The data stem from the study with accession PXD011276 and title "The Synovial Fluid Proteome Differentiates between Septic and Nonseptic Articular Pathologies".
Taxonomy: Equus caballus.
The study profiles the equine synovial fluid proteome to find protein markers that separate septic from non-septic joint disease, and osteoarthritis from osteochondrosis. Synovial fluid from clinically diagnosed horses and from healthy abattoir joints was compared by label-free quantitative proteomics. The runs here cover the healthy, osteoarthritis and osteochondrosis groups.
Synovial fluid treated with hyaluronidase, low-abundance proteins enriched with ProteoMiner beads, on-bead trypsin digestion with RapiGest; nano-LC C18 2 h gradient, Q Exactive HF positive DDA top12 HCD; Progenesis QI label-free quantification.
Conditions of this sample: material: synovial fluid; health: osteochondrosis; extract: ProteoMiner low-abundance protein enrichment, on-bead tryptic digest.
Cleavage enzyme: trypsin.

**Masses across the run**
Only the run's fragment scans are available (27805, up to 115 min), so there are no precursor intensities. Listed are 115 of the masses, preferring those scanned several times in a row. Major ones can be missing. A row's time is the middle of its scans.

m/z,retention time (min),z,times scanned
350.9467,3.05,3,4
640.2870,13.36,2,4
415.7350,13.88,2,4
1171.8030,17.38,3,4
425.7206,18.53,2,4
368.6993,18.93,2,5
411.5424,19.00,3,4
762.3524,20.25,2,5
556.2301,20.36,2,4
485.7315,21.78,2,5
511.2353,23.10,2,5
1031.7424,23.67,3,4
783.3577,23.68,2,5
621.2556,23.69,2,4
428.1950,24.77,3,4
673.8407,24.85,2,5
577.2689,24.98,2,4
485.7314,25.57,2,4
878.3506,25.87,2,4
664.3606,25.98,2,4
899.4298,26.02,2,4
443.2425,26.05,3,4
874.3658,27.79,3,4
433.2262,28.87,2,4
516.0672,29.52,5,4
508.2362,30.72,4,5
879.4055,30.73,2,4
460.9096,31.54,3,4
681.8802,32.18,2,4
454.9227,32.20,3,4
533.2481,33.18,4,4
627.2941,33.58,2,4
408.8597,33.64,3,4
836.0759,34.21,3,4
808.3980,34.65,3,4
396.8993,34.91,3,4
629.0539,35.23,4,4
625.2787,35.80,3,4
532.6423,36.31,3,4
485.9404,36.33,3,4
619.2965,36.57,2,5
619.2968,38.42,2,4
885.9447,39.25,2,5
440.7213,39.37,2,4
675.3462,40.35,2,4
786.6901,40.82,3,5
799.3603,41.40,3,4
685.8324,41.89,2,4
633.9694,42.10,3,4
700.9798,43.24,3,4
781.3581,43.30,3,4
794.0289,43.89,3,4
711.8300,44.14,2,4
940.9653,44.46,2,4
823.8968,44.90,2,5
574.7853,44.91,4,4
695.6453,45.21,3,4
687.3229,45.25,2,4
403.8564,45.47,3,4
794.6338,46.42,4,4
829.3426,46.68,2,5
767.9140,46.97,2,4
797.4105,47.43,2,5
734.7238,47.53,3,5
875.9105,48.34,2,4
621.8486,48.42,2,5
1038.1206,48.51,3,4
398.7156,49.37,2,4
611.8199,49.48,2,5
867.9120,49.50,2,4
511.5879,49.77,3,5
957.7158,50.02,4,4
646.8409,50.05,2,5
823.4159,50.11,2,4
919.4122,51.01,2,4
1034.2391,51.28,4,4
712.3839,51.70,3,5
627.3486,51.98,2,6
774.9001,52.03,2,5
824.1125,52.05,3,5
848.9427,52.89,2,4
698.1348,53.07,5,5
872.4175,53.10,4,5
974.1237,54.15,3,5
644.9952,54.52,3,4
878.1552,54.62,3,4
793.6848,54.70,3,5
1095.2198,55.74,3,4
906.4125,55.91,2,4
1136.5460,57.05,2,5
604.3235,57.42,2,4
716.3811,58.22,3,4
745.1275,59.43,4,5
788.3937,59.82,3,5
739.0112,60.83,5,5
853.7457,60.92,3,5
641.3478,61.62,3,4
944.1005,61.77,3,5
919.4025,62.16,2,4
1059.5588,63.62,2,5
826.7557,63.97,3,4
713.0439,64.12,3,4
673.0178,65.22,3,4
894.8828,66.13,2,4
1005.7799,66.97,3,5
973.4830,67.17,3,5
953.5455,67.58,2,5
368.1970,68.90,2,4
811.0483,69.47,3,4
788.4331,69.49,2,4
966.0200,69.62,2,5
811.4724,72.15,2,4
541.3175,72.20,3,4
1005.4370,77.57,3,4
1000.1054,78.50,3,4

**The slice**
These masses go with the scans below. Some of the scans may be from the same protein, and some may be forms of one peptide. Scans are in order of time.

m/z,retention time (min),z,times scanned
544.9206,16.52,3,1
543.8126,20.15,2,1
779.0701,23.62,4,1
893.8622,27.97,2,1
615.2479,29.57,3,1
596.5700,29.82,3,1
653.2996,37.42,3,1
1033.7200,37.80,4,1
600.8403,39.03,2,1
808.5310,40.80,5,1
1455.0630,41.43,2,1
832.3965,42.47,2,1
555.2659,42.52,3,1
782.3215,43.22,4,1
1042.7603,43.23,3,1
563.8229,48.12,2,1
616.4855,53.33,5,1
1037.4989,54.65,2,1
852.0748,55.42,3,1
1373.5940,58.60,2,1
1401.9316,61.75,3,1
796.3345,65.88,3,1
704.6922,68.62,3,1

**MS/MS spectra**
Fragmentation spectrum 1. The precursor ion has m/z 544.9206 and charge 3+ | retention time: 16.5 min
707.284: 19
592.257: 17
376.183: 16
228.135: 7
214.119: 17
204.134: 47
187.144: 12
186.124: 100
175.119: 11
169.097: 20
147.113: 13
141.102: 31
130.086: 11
Rank 1: NVLNNDQKDTDGDGK
Confidence: fairly confident
Matched peaks: y1-NH3 = 130.086, y1 = 147.113, a2 = 186.124, y2 = 204.134, b2 = 214.119, int LN = 228.135, y4 = 376.183, y6 = 592.257, y7 = 707.284

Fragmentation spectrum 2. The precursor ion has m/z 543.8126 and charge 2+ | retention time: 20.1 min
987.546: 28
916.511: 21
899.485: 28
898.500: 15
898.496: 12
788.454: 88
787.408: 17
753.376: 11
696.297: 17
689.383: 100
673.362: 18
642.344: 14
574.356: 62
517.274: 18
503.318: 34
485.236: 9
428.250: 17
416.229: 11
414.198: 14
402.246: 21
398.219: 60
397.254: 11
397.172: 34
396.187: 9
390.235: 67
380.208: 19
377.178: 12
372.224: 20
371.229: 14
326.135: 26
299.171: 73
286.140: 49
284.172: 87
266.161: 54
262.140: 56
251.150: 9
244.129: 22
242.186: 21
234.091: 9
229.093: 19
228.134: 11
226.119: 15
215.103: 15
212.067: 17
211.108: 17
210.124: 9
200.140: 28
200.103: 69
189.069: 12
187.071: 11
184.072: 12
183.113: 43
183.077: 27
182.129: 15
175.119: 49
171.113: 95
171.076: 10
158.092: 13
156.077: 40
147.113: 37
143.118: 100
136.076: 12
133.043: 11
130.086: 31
Rank 1: VAQVDALKDK
Confidence: confident
Matched peaks: y1-NH3 = 130.086, a2 = 143.118, y1 = 147.113, b2 = 171.113, int DA = 187.071, int AQ = 200.103, int QV-CO = 200.140, int VD = 215.103, int QV = 228.134, int LK = 242.186, y2-H2O = 244.129, y2 = 262.140, int VDA = 286.140, b3 = 299.171, y3-H2O = 372.224, y3 = 390.235, int AQVD = 414.198, int DALK = 428.250, y4 = 503.318, y5 = 574.356, y6 = 689.383, y7 = 788.454, y8-H2O = 898.500, y8-NH3 = 899.485, y8 = 916.511, y9 = 987.546

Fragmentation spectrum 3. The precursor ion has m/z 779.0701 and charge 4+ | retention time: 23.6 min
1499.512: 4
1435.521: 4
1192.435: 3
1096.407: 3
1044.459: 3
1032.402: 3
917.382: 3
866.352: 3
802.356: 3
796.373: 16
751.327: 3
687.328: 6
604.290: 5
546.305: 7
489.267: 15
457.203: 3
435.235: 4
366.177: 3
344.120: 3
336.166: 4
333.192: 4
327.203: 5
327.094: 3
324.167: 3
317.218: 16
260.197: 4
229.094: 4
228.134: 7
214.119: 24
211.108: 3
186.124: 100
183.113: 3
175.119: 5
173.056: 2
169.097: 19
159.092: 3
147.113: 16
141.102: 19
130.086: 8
Rank 1: NVLNNDQKDTDGDGKGDAC(+57.02)DDDM(+15.99)DGDGIK
Confidence: fairly confident
Matched peaks: y1-NH3 = 130.086, y1 = 147.113, int DG = 173.056, a2 = 186.124, b2 = 214.119, int LN = 228.134, int NN = 229.094, y2 = 260.197, y3 = 317.218, b3 = 327.203, int NND = 344.120, int LNND = 457.203, y5 = 489.267, y6 = 604.290, y7-CH4SO = 687.328, y7 = 751.327, y8-CH4SO = 802.356, y8 = 866.352, y9-CH4SO = 917.382, y10 = 1096.407, y11-CH4SO = 1192.435, y14-CH4SO = 1435.521, y14 = 1499.512

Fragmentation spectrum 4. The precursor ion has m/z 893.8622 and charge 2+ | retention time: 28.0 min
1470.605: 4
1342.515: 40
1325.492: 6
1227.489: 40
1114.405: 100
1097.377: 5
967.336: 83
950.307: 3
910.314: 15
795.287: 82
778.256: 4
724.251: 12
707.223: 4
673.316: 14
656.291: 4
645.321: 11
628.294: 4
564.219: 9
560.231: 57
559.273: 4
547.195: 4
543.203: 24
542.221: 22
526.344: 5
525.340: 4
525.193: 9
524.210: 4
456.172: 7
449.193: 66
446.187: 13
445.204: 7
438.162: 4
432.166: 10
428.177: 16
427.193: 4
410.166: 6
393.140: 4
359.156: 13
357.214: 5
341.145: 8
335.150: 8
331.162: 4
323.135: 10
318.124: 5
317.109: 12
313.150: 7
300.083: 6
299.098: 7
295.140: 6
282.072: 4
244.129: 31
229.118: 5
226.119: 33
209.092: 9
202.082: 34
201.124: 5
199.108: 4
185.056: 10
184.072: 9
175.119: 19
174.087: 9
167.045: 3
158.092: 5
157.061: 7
Rank 1: NSDKDIFGDAC(+57.02)DNC(+57.02)R
Confidence: confident
Matched peaks: y1-NH3 = 158.092, a2 = 174.087, y1 = 175.119, b2-H2O = 184.072, b2-NH3 = 185.056, int DI-CO = 201.124, b2 = 202.082, int DI = 229.118, int DK = 244.129, b3-H2O = 299.098, b3-NH3 = 300.083, int SDK-H2O = 313.150, b3 = 317.109, y2-NH3 = 318.124, int SDK = 331.162, y2 = 335.150, int KDI = 357.214, int DKD = 359.156, b4-H2O = 427.193, b4-NH3 = 428.177, y3-NH3 = 432.166, b4 = 445.204, int SDKD = 446.187, y3 = 449.193, b5-H2O = 542.221, b5-NH3 = 543.203, y4-NH3 = 547.195, b5 = 560.231, y4 = 564.219, a6 = 645.321, b6-NH3 = 656.291, b6 = 673.316, y5-NH3 = 707.223, y5 = 724.251, y6-NH3 = 778.256, y6 = 795.287, y7 = 910.314, y8-NH3 = 950.307, y8 = 967.336, y9-NH3 = 1097.377, y9 = 1114.405, y10 = 1227.489, y11-NH3 = 1325.492, y11 = 1342.515, y12 = 1470.605

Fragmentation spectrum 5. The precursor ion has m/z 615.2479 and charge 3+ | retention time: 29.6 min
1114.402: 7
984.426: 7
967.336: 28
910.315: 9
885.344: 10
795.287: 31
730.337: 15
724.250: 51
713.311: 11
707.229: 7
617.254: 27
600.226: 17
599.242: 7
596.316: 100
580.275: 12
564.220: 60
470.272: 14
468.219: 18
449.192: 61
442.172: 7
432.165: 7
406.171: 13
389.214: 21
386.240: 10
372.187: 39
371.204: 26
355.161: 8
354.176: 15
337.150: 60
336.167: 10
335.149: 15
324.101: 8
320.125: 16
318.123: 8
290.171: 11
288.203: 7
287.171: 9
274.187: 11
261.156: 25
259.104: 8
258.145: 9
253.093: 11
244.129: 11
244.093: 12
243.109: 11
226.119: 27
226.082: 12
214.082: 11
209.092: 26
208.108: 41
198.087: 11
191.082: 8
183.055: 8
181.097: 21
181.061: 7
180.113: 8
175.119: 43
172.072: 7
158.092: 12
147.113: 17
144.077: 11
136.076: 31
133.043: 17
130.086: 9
Compared with scan 4, this peptide measures about 57.01 Da heavier. Shared peaks include that scan's y2, y3, y4, y5, y6, y7, y8 and y9. Shifted by that mass: that scan's b5 to 617.254, b6 to 730.337.
Rank 1: (+57.02)-NSDKDIFGDAC(+57.02)DNC(+57.02)R
Confidence: fairly confident
Matched peaks: imm C(cam) = 133.043, a1 = 144.077, y1-NH3 = 158.092, b1 = 172.072, y1 = 175.119, int GDA = 244.093, b2 = 259.104, y2-NH3 = 318.123, int FGD = 320.125, y2 = 335.149, y3-NH3 = 432.165, y3 = 449.192, y4 = 564.220, b5-H2O = 599.242, b5-NH3 = 600.226, b5 = 617.254, y5-NH3 = 707.229, b6-NH3 = 713.311, y5 = 724.250, b6 = 730.337, y6 = 795.287, y7 = 910.315, y8 = 967.336, y9 = 1114.402

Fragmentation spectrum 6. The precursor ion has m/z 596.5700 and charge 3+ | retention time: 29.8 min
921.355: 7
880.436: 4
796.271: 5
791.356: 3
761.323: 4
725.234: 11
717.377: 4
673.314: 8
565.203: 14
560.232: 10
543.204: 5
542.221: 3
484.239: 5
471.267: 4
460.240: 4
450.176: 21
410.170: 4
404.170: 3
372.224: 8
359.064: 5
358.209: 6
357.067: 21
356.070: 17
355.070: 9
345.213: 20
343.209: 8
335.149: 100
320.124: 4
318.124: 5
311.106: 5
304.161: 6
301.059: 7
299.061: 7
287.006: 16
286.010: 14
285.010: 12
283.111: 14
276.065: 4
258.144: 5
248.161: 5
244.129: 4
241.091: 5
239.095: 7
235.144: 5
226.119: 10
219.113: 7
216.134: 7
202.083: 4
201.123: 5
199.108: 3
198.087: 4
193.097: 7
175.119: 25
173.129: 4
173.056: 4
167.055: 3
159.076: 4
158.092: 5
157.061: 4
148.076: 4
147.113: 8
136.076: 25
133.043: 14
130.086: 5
Against scan 4, this peptide measures about 0.98 Da heavier. The peaks in common include that scan's b2, b5, b6, y1 and y2. Moved by the same mass: scan 4's y3 to 450.176, y4 to 565.203, y5 to 725.234, y6 to 796.271.
Rank 1: NSDKDIFGDAC(+57.02)DN(+0.98)C(+57.02)R
Confidence: confident
Matched peaks: imm C(cam) = 133.043, y1-NH3 = 158.092, y1 = 175.119, b2 = 202.083, y2-NH3 = 318.124, int FGD = 320.124, y2 = 335.149, y3 = 450.176, b5-H2O = 542.221, b5-NH3 = 543.204, b5 = 560.232, y4 = 565.203, b6 = 673.314, y5 = 725.234, y6 = 796.271

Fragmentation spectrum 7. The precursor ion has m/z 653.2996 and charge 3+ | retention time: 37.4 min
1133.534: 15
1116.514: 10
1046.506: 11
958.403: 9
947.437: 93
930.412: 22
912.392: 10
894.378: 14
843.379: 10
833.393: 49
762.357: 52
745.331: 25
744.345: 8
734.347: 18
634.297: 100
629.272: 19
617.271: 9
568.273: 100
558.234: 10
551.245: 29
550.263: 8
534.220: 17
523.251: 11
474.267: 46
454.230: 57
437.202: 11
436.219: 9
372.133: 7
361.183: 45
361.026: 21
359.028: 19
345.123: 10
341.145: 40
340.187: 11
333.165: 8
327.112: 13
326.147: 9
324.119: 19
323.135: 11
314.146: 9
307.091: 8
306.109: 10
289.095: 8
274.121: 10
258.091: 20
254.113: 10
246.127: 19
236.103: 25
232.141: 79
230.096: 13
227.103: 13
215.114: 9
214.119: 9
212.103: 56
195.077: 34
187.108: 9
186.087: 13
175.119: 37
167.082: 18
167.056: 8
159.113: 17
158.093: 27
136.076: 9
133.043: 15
Rank 1: NPELNPC(+57.02)SVNAQC(+57.02)IEGR
Confidence: confident
Matched peaks: imm C(cam) = 133.043, y1-NH3 = 158.093, int SV-CO = 159.113, y1 = 175.119, int NA = 186.087, int SV = 187.108, b2-NH3 = 195.077, b2 = 212.103, int VN = 214.119, y2-NH3 = 215.114, int PE = 227.103, int PC(+57.02)-CO = 230.096, y2 = 232.141, int C(+57.02)I-CO = 246.127, int PC(+57.02) = 258.091, int C(+57.02)I = 274.121, int QC(+57.02) = 289.095, int NAQ = 314.146, b3-H2O = 323.135, b3-NH3 = 324.119, int PC(+57.02)S-H2O = 327.112, int PEL = 340.187, b3 = 341.145, int PC(+57.02)S = 345.123, y3 = 361.183, int NPC(+57.02) = 372.133, b4-H2O = 436.219, b4-NH3 = 437.202, b4 = 454.230, y4 = 474.267, b5-H2O = 550.263, b5-NH3 = 551.245, int PC(+57.02)SVN = 558.234, b5 = 568.273, y5-NH3 = 617.271, int PC(+57.02)SVNA = 629.272, y5 = 634.297, y6-H2O = 744.345, y6-NH3 = 745.331, y6 = 762.357, y7 = 833.393, b8-H2O = 894.378, b8 = 912.392, y8-NH3 = 930.412, y8 = 947.437, y9 = 1046.506, y10-NH3 = 1116.514, y10 = 1133.534

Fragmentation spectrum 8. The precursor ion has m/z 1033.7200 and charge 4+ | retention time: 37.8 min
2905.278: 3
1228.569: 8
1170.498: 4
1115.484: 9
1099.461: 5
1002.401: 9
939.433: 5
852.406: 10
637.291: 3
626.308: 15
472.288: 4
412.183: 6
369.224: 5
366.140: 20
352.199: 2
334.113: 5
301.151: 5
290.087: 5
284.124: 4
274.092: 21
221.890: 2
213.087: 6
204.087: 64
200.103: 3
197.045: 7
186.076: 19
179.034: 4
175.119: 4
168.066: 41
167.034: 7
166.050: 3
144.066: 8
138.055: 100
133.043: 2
Rank 1: AQGEDKDEEILPDAQC(+57.02)QGLPRPEQQEAC(+57.02)SPEPC(+57.02)PPR
Confidence: fairly confident
Matched peaks: imm C(cam) = 133.043, y1 = 175.119, b2 = 200.103, y3-NH3 = 352.199, y3 = 369.224, y5 = 626.308, y7 = 852.406, y8 = 939.433, b9 = 1002.401, y9 = 1099.461, b10 = 1115.484, y10 = 1170.498, b11 = 1228.569

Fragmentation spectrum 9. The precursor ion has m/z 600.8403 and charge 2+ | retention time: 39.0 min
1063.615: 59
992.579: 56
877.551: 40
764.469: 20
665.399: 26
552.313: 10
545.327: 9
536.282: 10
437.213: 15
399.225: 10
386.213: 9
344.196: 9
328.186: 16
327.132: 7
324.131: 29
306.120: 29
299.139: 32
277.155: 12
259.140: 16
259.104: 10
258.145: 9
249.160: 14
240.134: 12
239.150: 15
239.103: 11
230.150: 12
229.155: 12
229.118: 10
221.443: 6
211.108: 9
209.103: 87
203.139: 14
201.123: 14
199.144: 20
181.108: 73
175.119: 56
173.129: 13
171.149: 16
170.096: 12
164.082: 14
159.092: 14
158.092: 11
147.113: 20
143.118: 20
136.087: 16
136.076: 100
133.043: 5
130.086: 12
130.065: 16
Rank 1: HADLVLYITR
Confidence: confident
Matched peaks: imm Y = 136.076, y1-NH3 = 158.092, y1 = 175.119, a2 = 181.108, int DL-CO = 201.123, b2 = 209.103, int DL = 229.118, int LY-CO = 249.160, y2-NH3 = 259.140, int LY = 277.155, b3-H2O = 306.120, b3 = 324.131, int DLV = 328.186, int ADLV = 399.225, b4 = 437.213, b5 = 536.282, y4 = 552.313, y5 = 665.399, y6 = 764.469, y7 = 877.551, y8 = 992.579, y9 = 1063.615

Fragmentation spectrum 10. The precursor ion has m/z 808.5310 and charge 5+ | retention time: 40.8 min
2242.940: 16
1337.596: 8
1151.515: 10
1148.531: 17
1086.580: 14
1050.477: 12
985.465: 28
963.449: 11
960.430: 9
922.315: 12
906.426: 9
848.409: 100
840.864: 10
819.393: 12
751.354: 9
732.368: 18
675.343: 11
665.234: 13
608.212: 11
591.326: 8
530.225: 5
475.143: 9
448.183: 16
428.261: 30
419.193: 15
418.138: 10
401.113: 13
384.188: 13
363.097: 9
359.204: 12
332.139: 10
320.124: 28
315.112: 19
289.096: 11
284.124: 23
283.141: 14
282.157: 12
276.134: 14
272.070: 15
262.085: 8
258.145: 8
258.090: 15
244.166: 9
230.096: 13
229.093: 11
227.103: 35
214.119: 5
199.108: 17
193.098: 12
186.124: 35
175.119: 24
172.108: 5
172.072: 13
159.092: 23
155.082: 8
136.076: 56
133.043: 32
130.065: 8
Rank 1: DGFQC(+57.02)GPC(+57.02)PEGYTGNGVTC(+57.02)SDVDEC(+57.02)KYHPC(+57.02)YPGVR
Confidence: fairly confident
Matched peaks: imm C(cam) = 133.043, imm Y = 136.076, y1 = 175.119, int GNG = 229.093, int GVT = 258.145, int PEG = 284.124, int C(+57.02)GP = 315.112, b3 = 320.124, int C(+57.02)SD = 363.097, y4 = 428.261, b4 = 448.183, int C(+57.02)GPC(+57.02) = 475.143, y5 = 591.326, b5 = 608.212, b6 = 665.234, y6 = 751.354, y13²⁺ = 840.864, y7 = 848.409, b8 = 922.315, y8 = 985.465, y9 = 1148.531, y18 = 2242.940

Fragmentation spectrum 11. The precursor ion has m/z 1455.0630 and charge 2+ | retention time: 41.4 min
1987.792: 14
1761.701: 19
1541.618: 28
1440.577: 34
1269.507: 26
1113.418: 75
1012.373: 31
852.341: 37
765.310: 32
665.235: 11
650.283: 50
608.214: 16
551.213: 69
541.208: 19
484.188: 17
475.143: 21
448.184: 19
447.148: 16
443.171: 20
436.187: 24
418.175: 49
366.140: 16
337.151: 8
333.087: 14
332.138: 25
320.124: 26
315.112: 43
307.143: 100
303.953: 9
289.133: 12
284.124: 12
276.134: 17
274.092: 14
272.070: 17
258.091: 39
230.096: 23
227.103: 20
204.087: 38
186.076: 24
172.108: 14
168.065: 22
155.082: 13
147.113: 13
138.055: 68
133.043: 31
Relative to scan 10, the neutral mass is about 1129.51 Da lighter. Shared peaks include scan 10's b3, b4, b5 and b6. Shifted by that mass: scan 10's y18 to 1113.418 (y9 here).
Rank 1: DGFQC(+57.02)GPC(+57.02)PEGYTGNGVTC(+57.02)SDVDEC(+57.02)K
Confidence: confident
Matched peaks: imm C(cam) = 133.043, y1 = 147.113, int GP = 155.082, int PE = 227.103, int PC(+57.02)-CO = 230.096, int PC(+57.02) = 258.091, int FQ = 276.134, int PEG = 284.124, y2-H2O = 289.133, y2 = 307.143, int C(+57.02)GP = 315.112, b3 = 320.124, y3-H2O = 418.175, y3 = 436.187, int QC(+57.02)GP = 443.171, b4 = 448.184, int C(+57.02)GPC(+57.02) = 475.143, int PC(+57.02)PE = 484.188, int PC(+57.02)PEG = 541.208, y4 = 551.213, b5 = 608.214, y5 = 650.283, b6 = 665.235, y6 = 765.310, y7 = 852.341, y8 = 1012.373, y9 = 1113.418, y11 = 1269.507, y13 = 1440.577, y14 = 1541.618, y16 = 1761.701, y18 = 1987.792

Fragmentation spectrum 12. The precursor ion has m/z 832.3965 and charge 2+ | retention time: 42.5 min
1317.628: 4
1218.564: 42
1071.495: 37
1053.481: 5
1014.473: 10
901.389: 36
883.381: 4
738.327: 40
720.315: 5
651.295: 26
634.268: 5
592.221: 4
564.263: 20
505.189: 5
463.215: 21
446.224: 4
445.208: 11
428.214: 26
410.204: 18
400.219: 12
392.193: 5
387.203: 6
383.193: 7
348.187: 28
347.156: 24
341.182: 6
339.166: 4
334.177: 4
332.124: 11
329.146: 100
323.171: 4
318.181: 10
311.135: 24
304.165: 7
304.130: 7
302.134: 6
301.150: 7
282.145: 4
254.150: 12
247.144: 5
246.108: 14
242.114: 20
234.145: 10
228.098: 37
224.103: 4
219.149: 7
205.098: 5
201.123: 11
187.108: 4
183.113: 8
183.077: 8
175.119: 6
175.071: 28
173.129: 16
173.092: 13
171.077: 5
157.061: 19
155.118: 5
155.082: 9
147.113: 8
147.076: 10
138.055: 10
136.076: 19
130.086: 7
Rank 1: SSATVFGLYSSTDNSK
Confidence: confident
Matched peaks: y1-NH3 = 130.086, imm Y = 136.076, a2 = 147.076, y1 = 147.113, int AT-H2O = 155.082, b2-H2O = 157.061, int AT = 173.092, int TV-CO = 173.129, b2 = 175.071, int TV-H2O = 183.113, int TV = 201.123, int FG = 205.098, int VF-CO = 219.149, b3-H2O = 228.098, y2 = 234.145, b3 = 246.108, int VF = 247.144, int VFG = 304.165, int FGL = 318.181, b4-H2O = 329.146, int GLY = 334.177, b4 = 347.156, y3 = 348.187, b5-H2O = 428.214, y4-H2O = 445.208, b5 = 446.224, y4 = 463.215, y5 = 564.263, y6-NH3 = 634.268, y6 = 651.295, y7-H2O = 720.315, y7 = 738.327, y8-H2O = 883.381, y8 = 901.389, y9 = 1014.473, y10-H2O = 1053.481, y10 = 1071.495, y11 = 1218.564, y12 = 1317.628

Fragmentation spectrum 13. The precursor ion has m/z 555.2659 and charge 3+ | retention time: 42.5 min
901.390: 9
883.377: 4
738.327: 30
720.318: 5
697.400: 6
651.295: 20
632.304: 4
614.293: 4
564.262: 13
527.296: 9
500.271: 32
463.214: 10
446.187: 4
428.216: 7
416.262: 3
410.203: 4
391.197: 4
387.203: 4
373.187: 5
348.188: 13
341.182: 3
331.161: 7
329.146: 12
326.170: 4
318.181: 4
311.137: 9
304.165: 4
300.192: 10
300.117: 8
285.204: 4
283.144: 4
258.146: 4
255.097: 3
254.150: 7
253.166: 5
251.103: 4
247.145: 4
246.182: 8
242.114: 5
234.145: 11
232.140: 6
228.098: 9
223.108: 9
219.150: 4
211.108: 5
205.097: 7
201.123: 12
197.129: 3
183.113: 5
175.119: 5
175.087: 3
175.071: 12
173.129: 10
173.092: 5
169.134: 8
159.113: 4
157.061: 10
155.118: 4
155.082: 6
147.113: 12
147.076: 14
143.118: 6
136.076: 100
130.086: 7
Same neutral mass as scan 12, at another charge and at about the same time. Recurring here: scan 12's y1, y2, y3, y4, y5, y6, y7 and y8.
Rank 1: SSATVFGLYSSTDNSK
Confidence: confident
Matched peaks: y1-NH3 = 130.086, imm Y = 136.076, a2 = 147.076, y1 = 147.113, int AT-H2O = 155.082, b2-H2O = 157.061, int AT = 173.092, int TV-CO = 173.129, b2 = 175.071, int TV-H2O = 183.113, int TV = 201.123, int FG = 205.097, int VF-CO = 219.150, y4-H2O²⁺ = 223.108, b3-H2O = 228.098, y2 = 234.145, int VF = 247.145, int YS = 251.103, int VFG = 304.165, int FGL = 318.181, b4-H2O = 329.146, y3-NH3 = 331.161, y3 = 348.188, b5-H2O = 428.216, y4-NH3 = 446.187, y4 = 463.214, y5 = 564.262, b7-H2O = 632.304, y6 = 651.295, y7-H2O = 720.318, y7 = 738.327, y8-H2O = 883.377, y8 = 901.390

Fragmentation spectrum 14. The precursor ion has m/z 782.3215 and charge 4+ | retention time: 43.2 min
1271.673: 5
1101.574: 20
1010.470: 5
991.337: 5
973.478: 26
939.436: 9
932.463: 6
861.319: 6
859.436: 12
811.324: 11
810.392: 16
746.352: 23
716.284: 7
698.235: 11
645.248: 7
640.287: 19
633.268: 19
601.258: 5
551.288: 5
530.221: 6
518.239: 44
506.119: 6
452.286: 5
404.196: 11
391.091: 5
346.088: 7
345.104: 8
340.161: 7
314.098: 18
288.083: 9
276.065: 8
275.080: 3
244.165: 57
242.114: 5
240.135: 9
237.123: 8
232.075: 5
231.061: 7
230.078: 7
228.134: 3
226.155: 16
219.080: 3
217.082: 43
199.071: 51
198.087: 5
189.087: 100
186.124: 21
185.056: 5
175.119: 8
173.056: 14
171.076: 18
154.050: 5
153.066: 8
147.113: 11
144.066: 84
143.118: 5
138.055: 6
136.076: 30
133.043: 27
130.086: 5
Rank 1: DTDGDGKGDAC(+57.02)DDDMDGDGIKNILDNC(+57.02)PK
Confidence: fairly confident
Matched peaks: y1-NH3 = 130.086, imm C(cam) = 133.043, y1 = 147.113, int DG = 173.056, int GK = 186.124, a2 = 189.087, b2-H2O = 199.071, b2 = 217.082, y2-H2O = 226.155, int NI = 228.134, int DN = 230.078, int DD = 231.061, int AC(+57.02) = 232.075, y2 = 244.165, int NC(+57.02) = 275.080, int C(+57.02)D = 276.065, int DGD = 288.083, b3-H2O = 314.098, int DGDG = 345.104, int DDD = 346.088, int C(+57.02)DD = 391.091, y3 = 404.196, int C(+57.02)DDD = 506.119, y4 = 518.239, y9²⁺ = 551.288, y5 = 633.268, y6 = 746.352, y7 = 859.436, b9 = 861.319, y8 = 973.478, y9 = 1101.574, y11 = 1271.673
Probable second peptide in the scan: EKLVEC(+57.02)LEGNC(+57.02)AEGLGMNYR, 3+, precursor 781.36. Ions: y1 = 175.119, y5 = 640.287, y7 = 810.392, y8 = 939.436, y9 = 1010.470

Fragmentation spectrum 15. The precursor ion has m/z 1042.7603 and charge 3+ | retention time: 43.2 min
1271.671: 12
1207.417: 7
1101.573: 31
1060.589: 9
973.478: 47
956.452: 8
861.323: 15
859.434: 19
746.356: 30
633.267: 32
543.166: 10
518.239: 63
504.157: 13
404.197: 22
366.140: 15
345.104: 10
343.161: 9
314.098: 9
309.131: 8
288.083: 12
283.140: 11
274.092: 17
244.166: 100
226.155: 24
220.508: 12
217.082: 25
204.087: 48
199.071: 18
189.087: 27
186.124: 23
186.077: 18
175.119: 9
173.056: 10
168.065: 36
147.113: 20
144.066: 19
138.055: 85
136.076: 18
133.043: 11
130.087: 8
Same neutral mass as scan 14, in a different charge state and at about the same time. Shared peaks include scan 14's y3, y4, y5, y6, y7, y8, y9 and y11.
Rank 1: DTDGDGKGDAC(+57.02)DDDMDGDGIKNILDNC(+57.02)PK
Confidence: confident
Matched peaks: y1-NH3 = 130.087, imm C(cam) = 133.043, y1 = 147.113, int DG = 173.056, int GK = 186.124, a2 = 189.087, b2-H2O = 199.071, b2 = 217.082, y2-H2O = 226.155, y2 = 244.166, int DGD = 288.083, b3-H2O = 314.098, int LDN = 343.161, int DGDG = 345.104, y3 = 404.197, b5 = 504.157, y4 = 518.239, b6-H2O = 543.166, y5 = 633.267, y6 = 746.356, y7 = 859.434, b9 = 861.323, y8-NH3 = 956.452, y8 = 973.478, y9 = 1101.573, b12 = 1207.417, y11 = 1271.671

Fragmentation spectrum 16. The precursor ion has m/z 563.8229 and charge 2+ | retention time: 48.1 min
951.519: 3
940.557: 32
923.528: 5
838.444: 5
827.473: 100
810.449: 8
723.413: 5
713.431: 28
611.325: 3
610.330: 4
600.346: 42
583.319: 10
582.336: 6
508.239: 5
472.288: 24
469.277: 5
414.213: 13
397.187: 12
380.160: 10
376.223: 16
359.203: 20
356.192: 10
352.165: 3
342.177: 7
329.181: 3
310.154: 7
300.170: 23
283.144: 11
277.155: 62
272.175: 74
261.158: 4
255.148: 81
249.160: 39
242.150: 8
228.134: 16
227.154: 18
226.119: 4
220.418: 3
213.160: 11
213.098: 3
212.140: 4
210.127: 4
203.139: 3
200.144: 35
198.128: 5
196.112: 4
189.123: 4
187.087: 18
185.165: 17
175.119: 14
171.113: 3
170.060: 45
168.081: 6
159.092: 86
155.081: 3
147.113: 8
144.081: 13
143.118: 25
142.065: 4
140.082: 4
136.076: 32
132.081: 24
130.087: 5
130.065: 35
Rank 1: WLNIQLSPR
Confidence: confident
Matched peaks: imm W = 159.092, y1 = 175.119, y4-NH3²⁺ = 228.134, int IQ = 242.150, y2-NH3 = 255.148, y2 = 272.175, b2 = 300.170, int QLS = 329.181, y3-NH3 = 342.177, int NIQ = 356.192, y3 = 359.203, b3-NH3 = 397.187, b3 = 414.213, int LNIQ = 469.277, y4 = 472.288, y5-H2O = 582.336, y5-NH3 = 583.319, y5 = 600.346, y6 = 713.431, y7-NH3 = 810.449, y7 = 827.473, b7-NH3 = 838.444, y8-NH3 = 923.528, y8 = 940.557

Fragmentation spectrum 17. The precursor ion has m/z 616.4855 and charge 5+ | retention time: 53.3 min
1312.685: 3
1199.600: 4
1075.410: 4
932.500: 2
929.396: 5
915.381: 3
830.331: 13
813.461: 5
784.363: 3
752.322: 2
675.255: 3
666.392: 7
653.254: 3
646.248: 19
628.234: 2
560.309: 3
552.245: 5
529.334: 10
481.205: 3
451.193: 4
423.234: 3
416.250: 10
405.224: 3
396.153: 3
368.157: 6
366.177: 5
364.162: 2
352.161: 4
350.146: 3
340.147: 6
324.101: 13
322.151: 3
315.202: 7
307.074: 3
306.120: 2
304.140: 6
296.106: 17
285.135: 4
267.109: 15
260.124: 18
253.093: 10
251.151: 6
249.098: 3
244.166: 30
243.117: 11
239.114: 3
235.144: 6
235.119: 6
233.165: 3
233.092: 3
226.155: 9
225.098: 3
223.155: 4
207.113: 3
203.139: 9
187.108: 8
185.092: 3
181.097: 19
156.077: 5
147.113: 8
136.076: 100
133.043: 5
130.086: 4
Rank 1: SPHETYDVYC(+57.02)YVDHLDGDVFHITAPK
Confidence: confident
Matched peaks: y1-NH3 = 130.086, imm C(cam) = 133.043, imm Y = 136.076, y1 = 147.113, b2 = 185.092, int HL-CO = 223.155, int DH-CO = 225.098, y2-H2O = 226.155, int PH = 235.119, int HE-CO = 239.114, y2 = 244.166, int HE-H2O = 249.098, int HL = 251.151, int DH = 253.093, int HE = 267.109, int FH = 285.135, int YC(+57.02)-CO = 296.106, b3-H2O = 304.140, y3 = 315.202, b3 = 322.151, int YC(+57.02) = 324.101, int HET-H2O = 350.146, int VDH = 352.161, int PHE = 364.162, int DHL = 366.177, int HET = 368.157, y4 = 416.250, int HITA = 423.234, b4 = 451.193, int DHLD = 481.205, y5 = 529.334, b5 = 552.245, y6 = 666.392, y7 = 813.461, b7 = 830.331, b8 = 929.396, y11 = 1199.600, y12 = 1312.685

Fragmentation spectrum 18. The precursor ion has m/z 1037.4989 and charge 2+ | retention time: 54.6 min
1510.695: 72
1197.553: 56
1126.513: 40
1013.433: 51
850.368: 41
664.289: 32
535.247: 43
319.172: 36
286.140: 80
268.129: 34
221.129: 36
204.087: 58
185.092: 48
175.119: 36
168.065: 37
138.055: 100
Rank 1: TTTFLGQQALYWESEGSR
Confidence: confident
Matched peaks: y1 = 175.119, b2-H2O = 185.092, b3-H2O = 286.140, y3 = 319.172, y5 = 535.247, y6 = 664.289, y7 = 850.368, y8 = 1013.433, y9 = 1126.513, y10 = 1197.553, y13 = 1510.695

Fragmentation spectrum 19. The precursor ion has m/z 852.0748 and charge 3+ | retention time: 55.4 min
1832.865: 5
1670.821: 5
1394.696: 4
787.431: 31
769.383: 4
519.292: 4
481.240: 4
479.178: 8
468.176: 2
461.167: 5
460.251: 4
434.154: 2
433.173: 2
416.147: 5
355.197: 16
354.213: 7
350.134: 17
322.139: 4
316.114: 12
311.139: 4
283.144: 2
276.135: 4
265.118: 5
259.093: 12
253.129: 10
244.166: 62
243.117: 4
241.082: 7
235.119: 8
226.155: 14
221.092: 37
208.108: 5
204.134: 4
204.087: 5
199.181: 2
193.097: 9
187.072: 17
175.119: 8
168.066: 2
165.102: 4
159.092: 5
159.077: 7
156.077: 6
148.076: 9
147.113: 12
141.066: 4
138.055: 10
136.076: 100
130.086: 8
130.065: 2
Rank 1: YGEEYGELTRPDITFTYFQPK
Confidence: fairly confident
Matched peaks: y1-NH3 = 130.086, imm Y = 136.076, y1 = 147.113, int GE-CO = 159.077, int GE = 187.072, a2 = 193.097, b2 = 221.092, y2-H2O = 226.155, int EE-H2O = 241.082, y2 = 244.166, int EE = 259.093, int TY = 265.118, int FQ = 276.135, int YF-CO = 283.144, int YF = 311.139, int GEE = 316.114, a3 = 322.139, b3 = 350.134, y3-H2O = 354.213, y3-NH3 = 355.197, b4-H2O = 461.167, b4 = 479.178, y4 = 519.292

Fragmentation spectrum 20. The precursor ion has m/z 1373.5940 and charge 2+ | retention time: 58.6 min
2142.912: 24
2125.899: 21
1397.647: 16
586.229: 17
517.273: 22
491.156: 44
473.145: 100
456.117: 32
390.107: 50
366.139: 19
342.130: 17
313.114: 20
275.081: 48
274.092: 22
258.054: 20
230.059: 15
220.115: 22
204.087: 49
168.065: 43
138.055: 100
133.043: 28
Rank 1: C(+57.02)NDTIPEDFQEFQTQNFDRLDN
Confidence: fairly confident
Matched peaks: a1 = 133.043, b2-NH3 = 258.054, b2 = 275.081, int PED = 342.130, b3 = 390.107, b4-H2O = 473.145, b4 = 491.156, y4 = 517.273, b5-H2O = 586.229, y11 = 1397.647, y17-NH3 = 2125.899

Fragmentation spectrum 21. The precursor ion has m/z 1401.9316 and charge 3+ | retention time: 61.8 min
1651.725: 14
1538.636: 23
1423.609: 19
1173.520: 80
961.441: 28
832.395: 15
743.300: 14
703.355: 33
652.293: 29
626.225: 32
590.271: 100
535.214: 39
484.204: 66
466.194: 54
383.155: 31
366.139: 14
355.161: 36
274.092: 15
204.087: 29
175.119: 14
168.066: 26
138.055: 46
Rank 1: (-17.03)-QGDVTC(+57.02)VC(+57.02)GVGWAGDGYIC(+57.02)GKDVDIDSYPDEELPC(+57.02)SAR
Confidence: fairly confident
Matched peaks: y1 = 175.119, a4 = 355.161, b4 = 383.155, b5-H2O = 466.194, b5 = 484.204, y5 = 590.271, b6-H2O = 626.225, y6 = 703.355, b7 = 743.300, y7 = 832.395, y8 = 961.441, y10 = 1173.520, y12 = 1423.609, y13 = 1538.636, y14 = 1651.725

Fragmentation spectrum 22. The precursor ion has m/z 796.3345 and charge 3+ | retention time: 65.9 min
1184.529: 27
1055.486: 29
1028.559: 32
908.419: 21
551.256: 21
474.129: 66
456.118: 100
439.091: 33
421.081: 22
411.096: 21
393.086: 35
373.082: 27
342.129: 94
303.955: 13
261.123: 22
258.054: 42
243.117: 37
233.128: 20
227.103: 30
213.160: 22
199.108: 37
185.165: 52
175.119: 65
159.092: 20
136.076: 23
Rank 1: C(+57.02)N(-17.03)DTIPEDFQEFQTQNFDR
Confidence: tentative
Matched peaks: y1 = 175.119, int PE-CO = 199.108, int PE = 227.103, b2 = 258.054, int PED = 342.129, b3 = 373.082, b4-H2O = 456.118, b4 = 474.129, y4 = 551.256, y7 = 908.419, y8 = 1055.486, y9 = 1184.529

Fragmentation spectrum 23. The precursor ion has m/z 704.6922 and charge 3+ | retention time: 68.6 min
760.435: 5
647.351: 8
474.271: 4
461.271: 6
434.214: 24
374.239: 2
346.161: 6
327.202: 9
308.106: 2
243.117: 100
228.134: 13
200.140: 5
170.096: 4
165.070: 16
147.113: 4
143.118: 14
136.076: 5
Rank 1: (+57.02)-LGVFC(+57.02)FSQENIIWSNLK
Confidence: leaning
Matched peaks: a1 = 143.118, y1 = 147.113, a2 = 200.140, b2 = 228.134, b3 = 327.202, y3 = 374.239, y4 = 461.271, b4 = 474.271, y5 = 647.351, y6 = 760.435

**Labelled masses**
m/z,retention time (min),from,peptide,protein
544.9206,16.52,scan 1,NVLNNDQKDTDGDGK,THBS4
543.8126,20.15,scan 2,VAQVDALKDK,CYTL1
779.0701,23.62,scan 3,NVLNNDQKDTDGDGKGDAC(+57.02)DDDM(+15.99)DGDGIK,THBS4
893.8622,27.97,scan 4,NSDKDIFGDAC(+57.02)DNC(+57.02)R,THBS4
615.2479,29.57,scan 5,(+57.02)-NSDKDIFGDAC(+57.02)DNC(+57.02)R,THBS4
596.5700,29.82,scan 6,NSDKDIFGDAC(+57.02)DN(+0.98)C(+57.02)R,THBS4
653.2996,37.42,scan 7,NPELNPC(+57.02)SVNAQC(+57.02)IEGR,THBS4
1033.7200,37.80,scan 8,AQGEDKDEEILPDAQC(+57.02)QGLPRPEQQEAC(+57.02)SPEPC(+57.02)PPR,ADAMTS13
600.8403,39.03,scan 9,HADLVLYITR,ADAMTS13
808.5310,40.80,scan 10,DGFQC(+57.02)GPC(+57.02)PEGYTGNGVTC(+57.02)SDVDEC(+57.02)KYHPC(+57.02)YPGVR,THBS4
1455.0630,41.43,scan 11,DGFQC(+57.02)GPC(+57.02)PEGYTGNGVTC(+57.02)SDVDEC(+57.02)K,THBS4
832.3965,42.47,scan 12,SSATVFGLYSSTDNSK,THBS4
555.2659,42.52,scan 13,SSATVFGLYSSTDNSK,THBS4
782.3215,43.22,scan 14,DTDGDGKGDAC(+57.02)DDDMDGDGIKNILDNC(+57.02)PK,THBS4
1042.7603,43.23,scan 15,DTDGDGKGDAC(+57.02)DDDMDGDGIKNILDNC(+57.02)PK,THBS4
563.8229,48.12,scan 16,WLNIQLSPR,CPN2
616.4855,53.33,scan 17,SPHETYDVYC(+57.02)YVDHLDGDVFHITAPK,VCAN
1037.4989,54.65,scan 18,TTTFLGQQALYWESEGSR,ADAMTS13
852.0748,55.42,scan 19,YGEEYGELTRPDITFTYFQPK,ADAMTS13
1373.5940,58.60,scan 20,C(+57.02)NDTIPEDFQEFQTQNFDRLDN,THBS4
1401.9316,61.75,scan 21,(-17.03)-QGDVTC(+57.02)VC(+57.02)GVGWAGDGYIC(+57.02)GKDVDIDSYPDEELPC(+57.02)SAR,THBS4
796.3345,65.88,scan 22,C(+57.02)N(-17.03)DTIPEDFQEFQTQNFDR (only a guess),"THBS4, if the peptide is right"
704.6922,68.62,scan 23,(+57.02)-LGVFC(+57.02)FSQENIIWSNLK (uncertain),"THBS4, if the peptide is right"

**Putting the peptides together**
- Scans 1, 3, 4, 5, 6, 7, 10, 11, 12, 13, 14, 15, 20 and 21: 10 peptides of Thrombospondin-4 (THBS4, F7E0P3). These scans cover residues 70-85, 306-340, 426-480, 533-584 and 940-961 of its 961 residues. Scans 22 and 23 may belong here too.
- Scans 8, 9, 18 and 19: 4 peptides of ADAM metallopeptidase with thrombospondin type 1 motif 13 (ADAMTS13, A0A9L0SAN3). These scans cover residues 306-315, 797-817, 1173-1208 and 1558-1575 of its 1610 residues.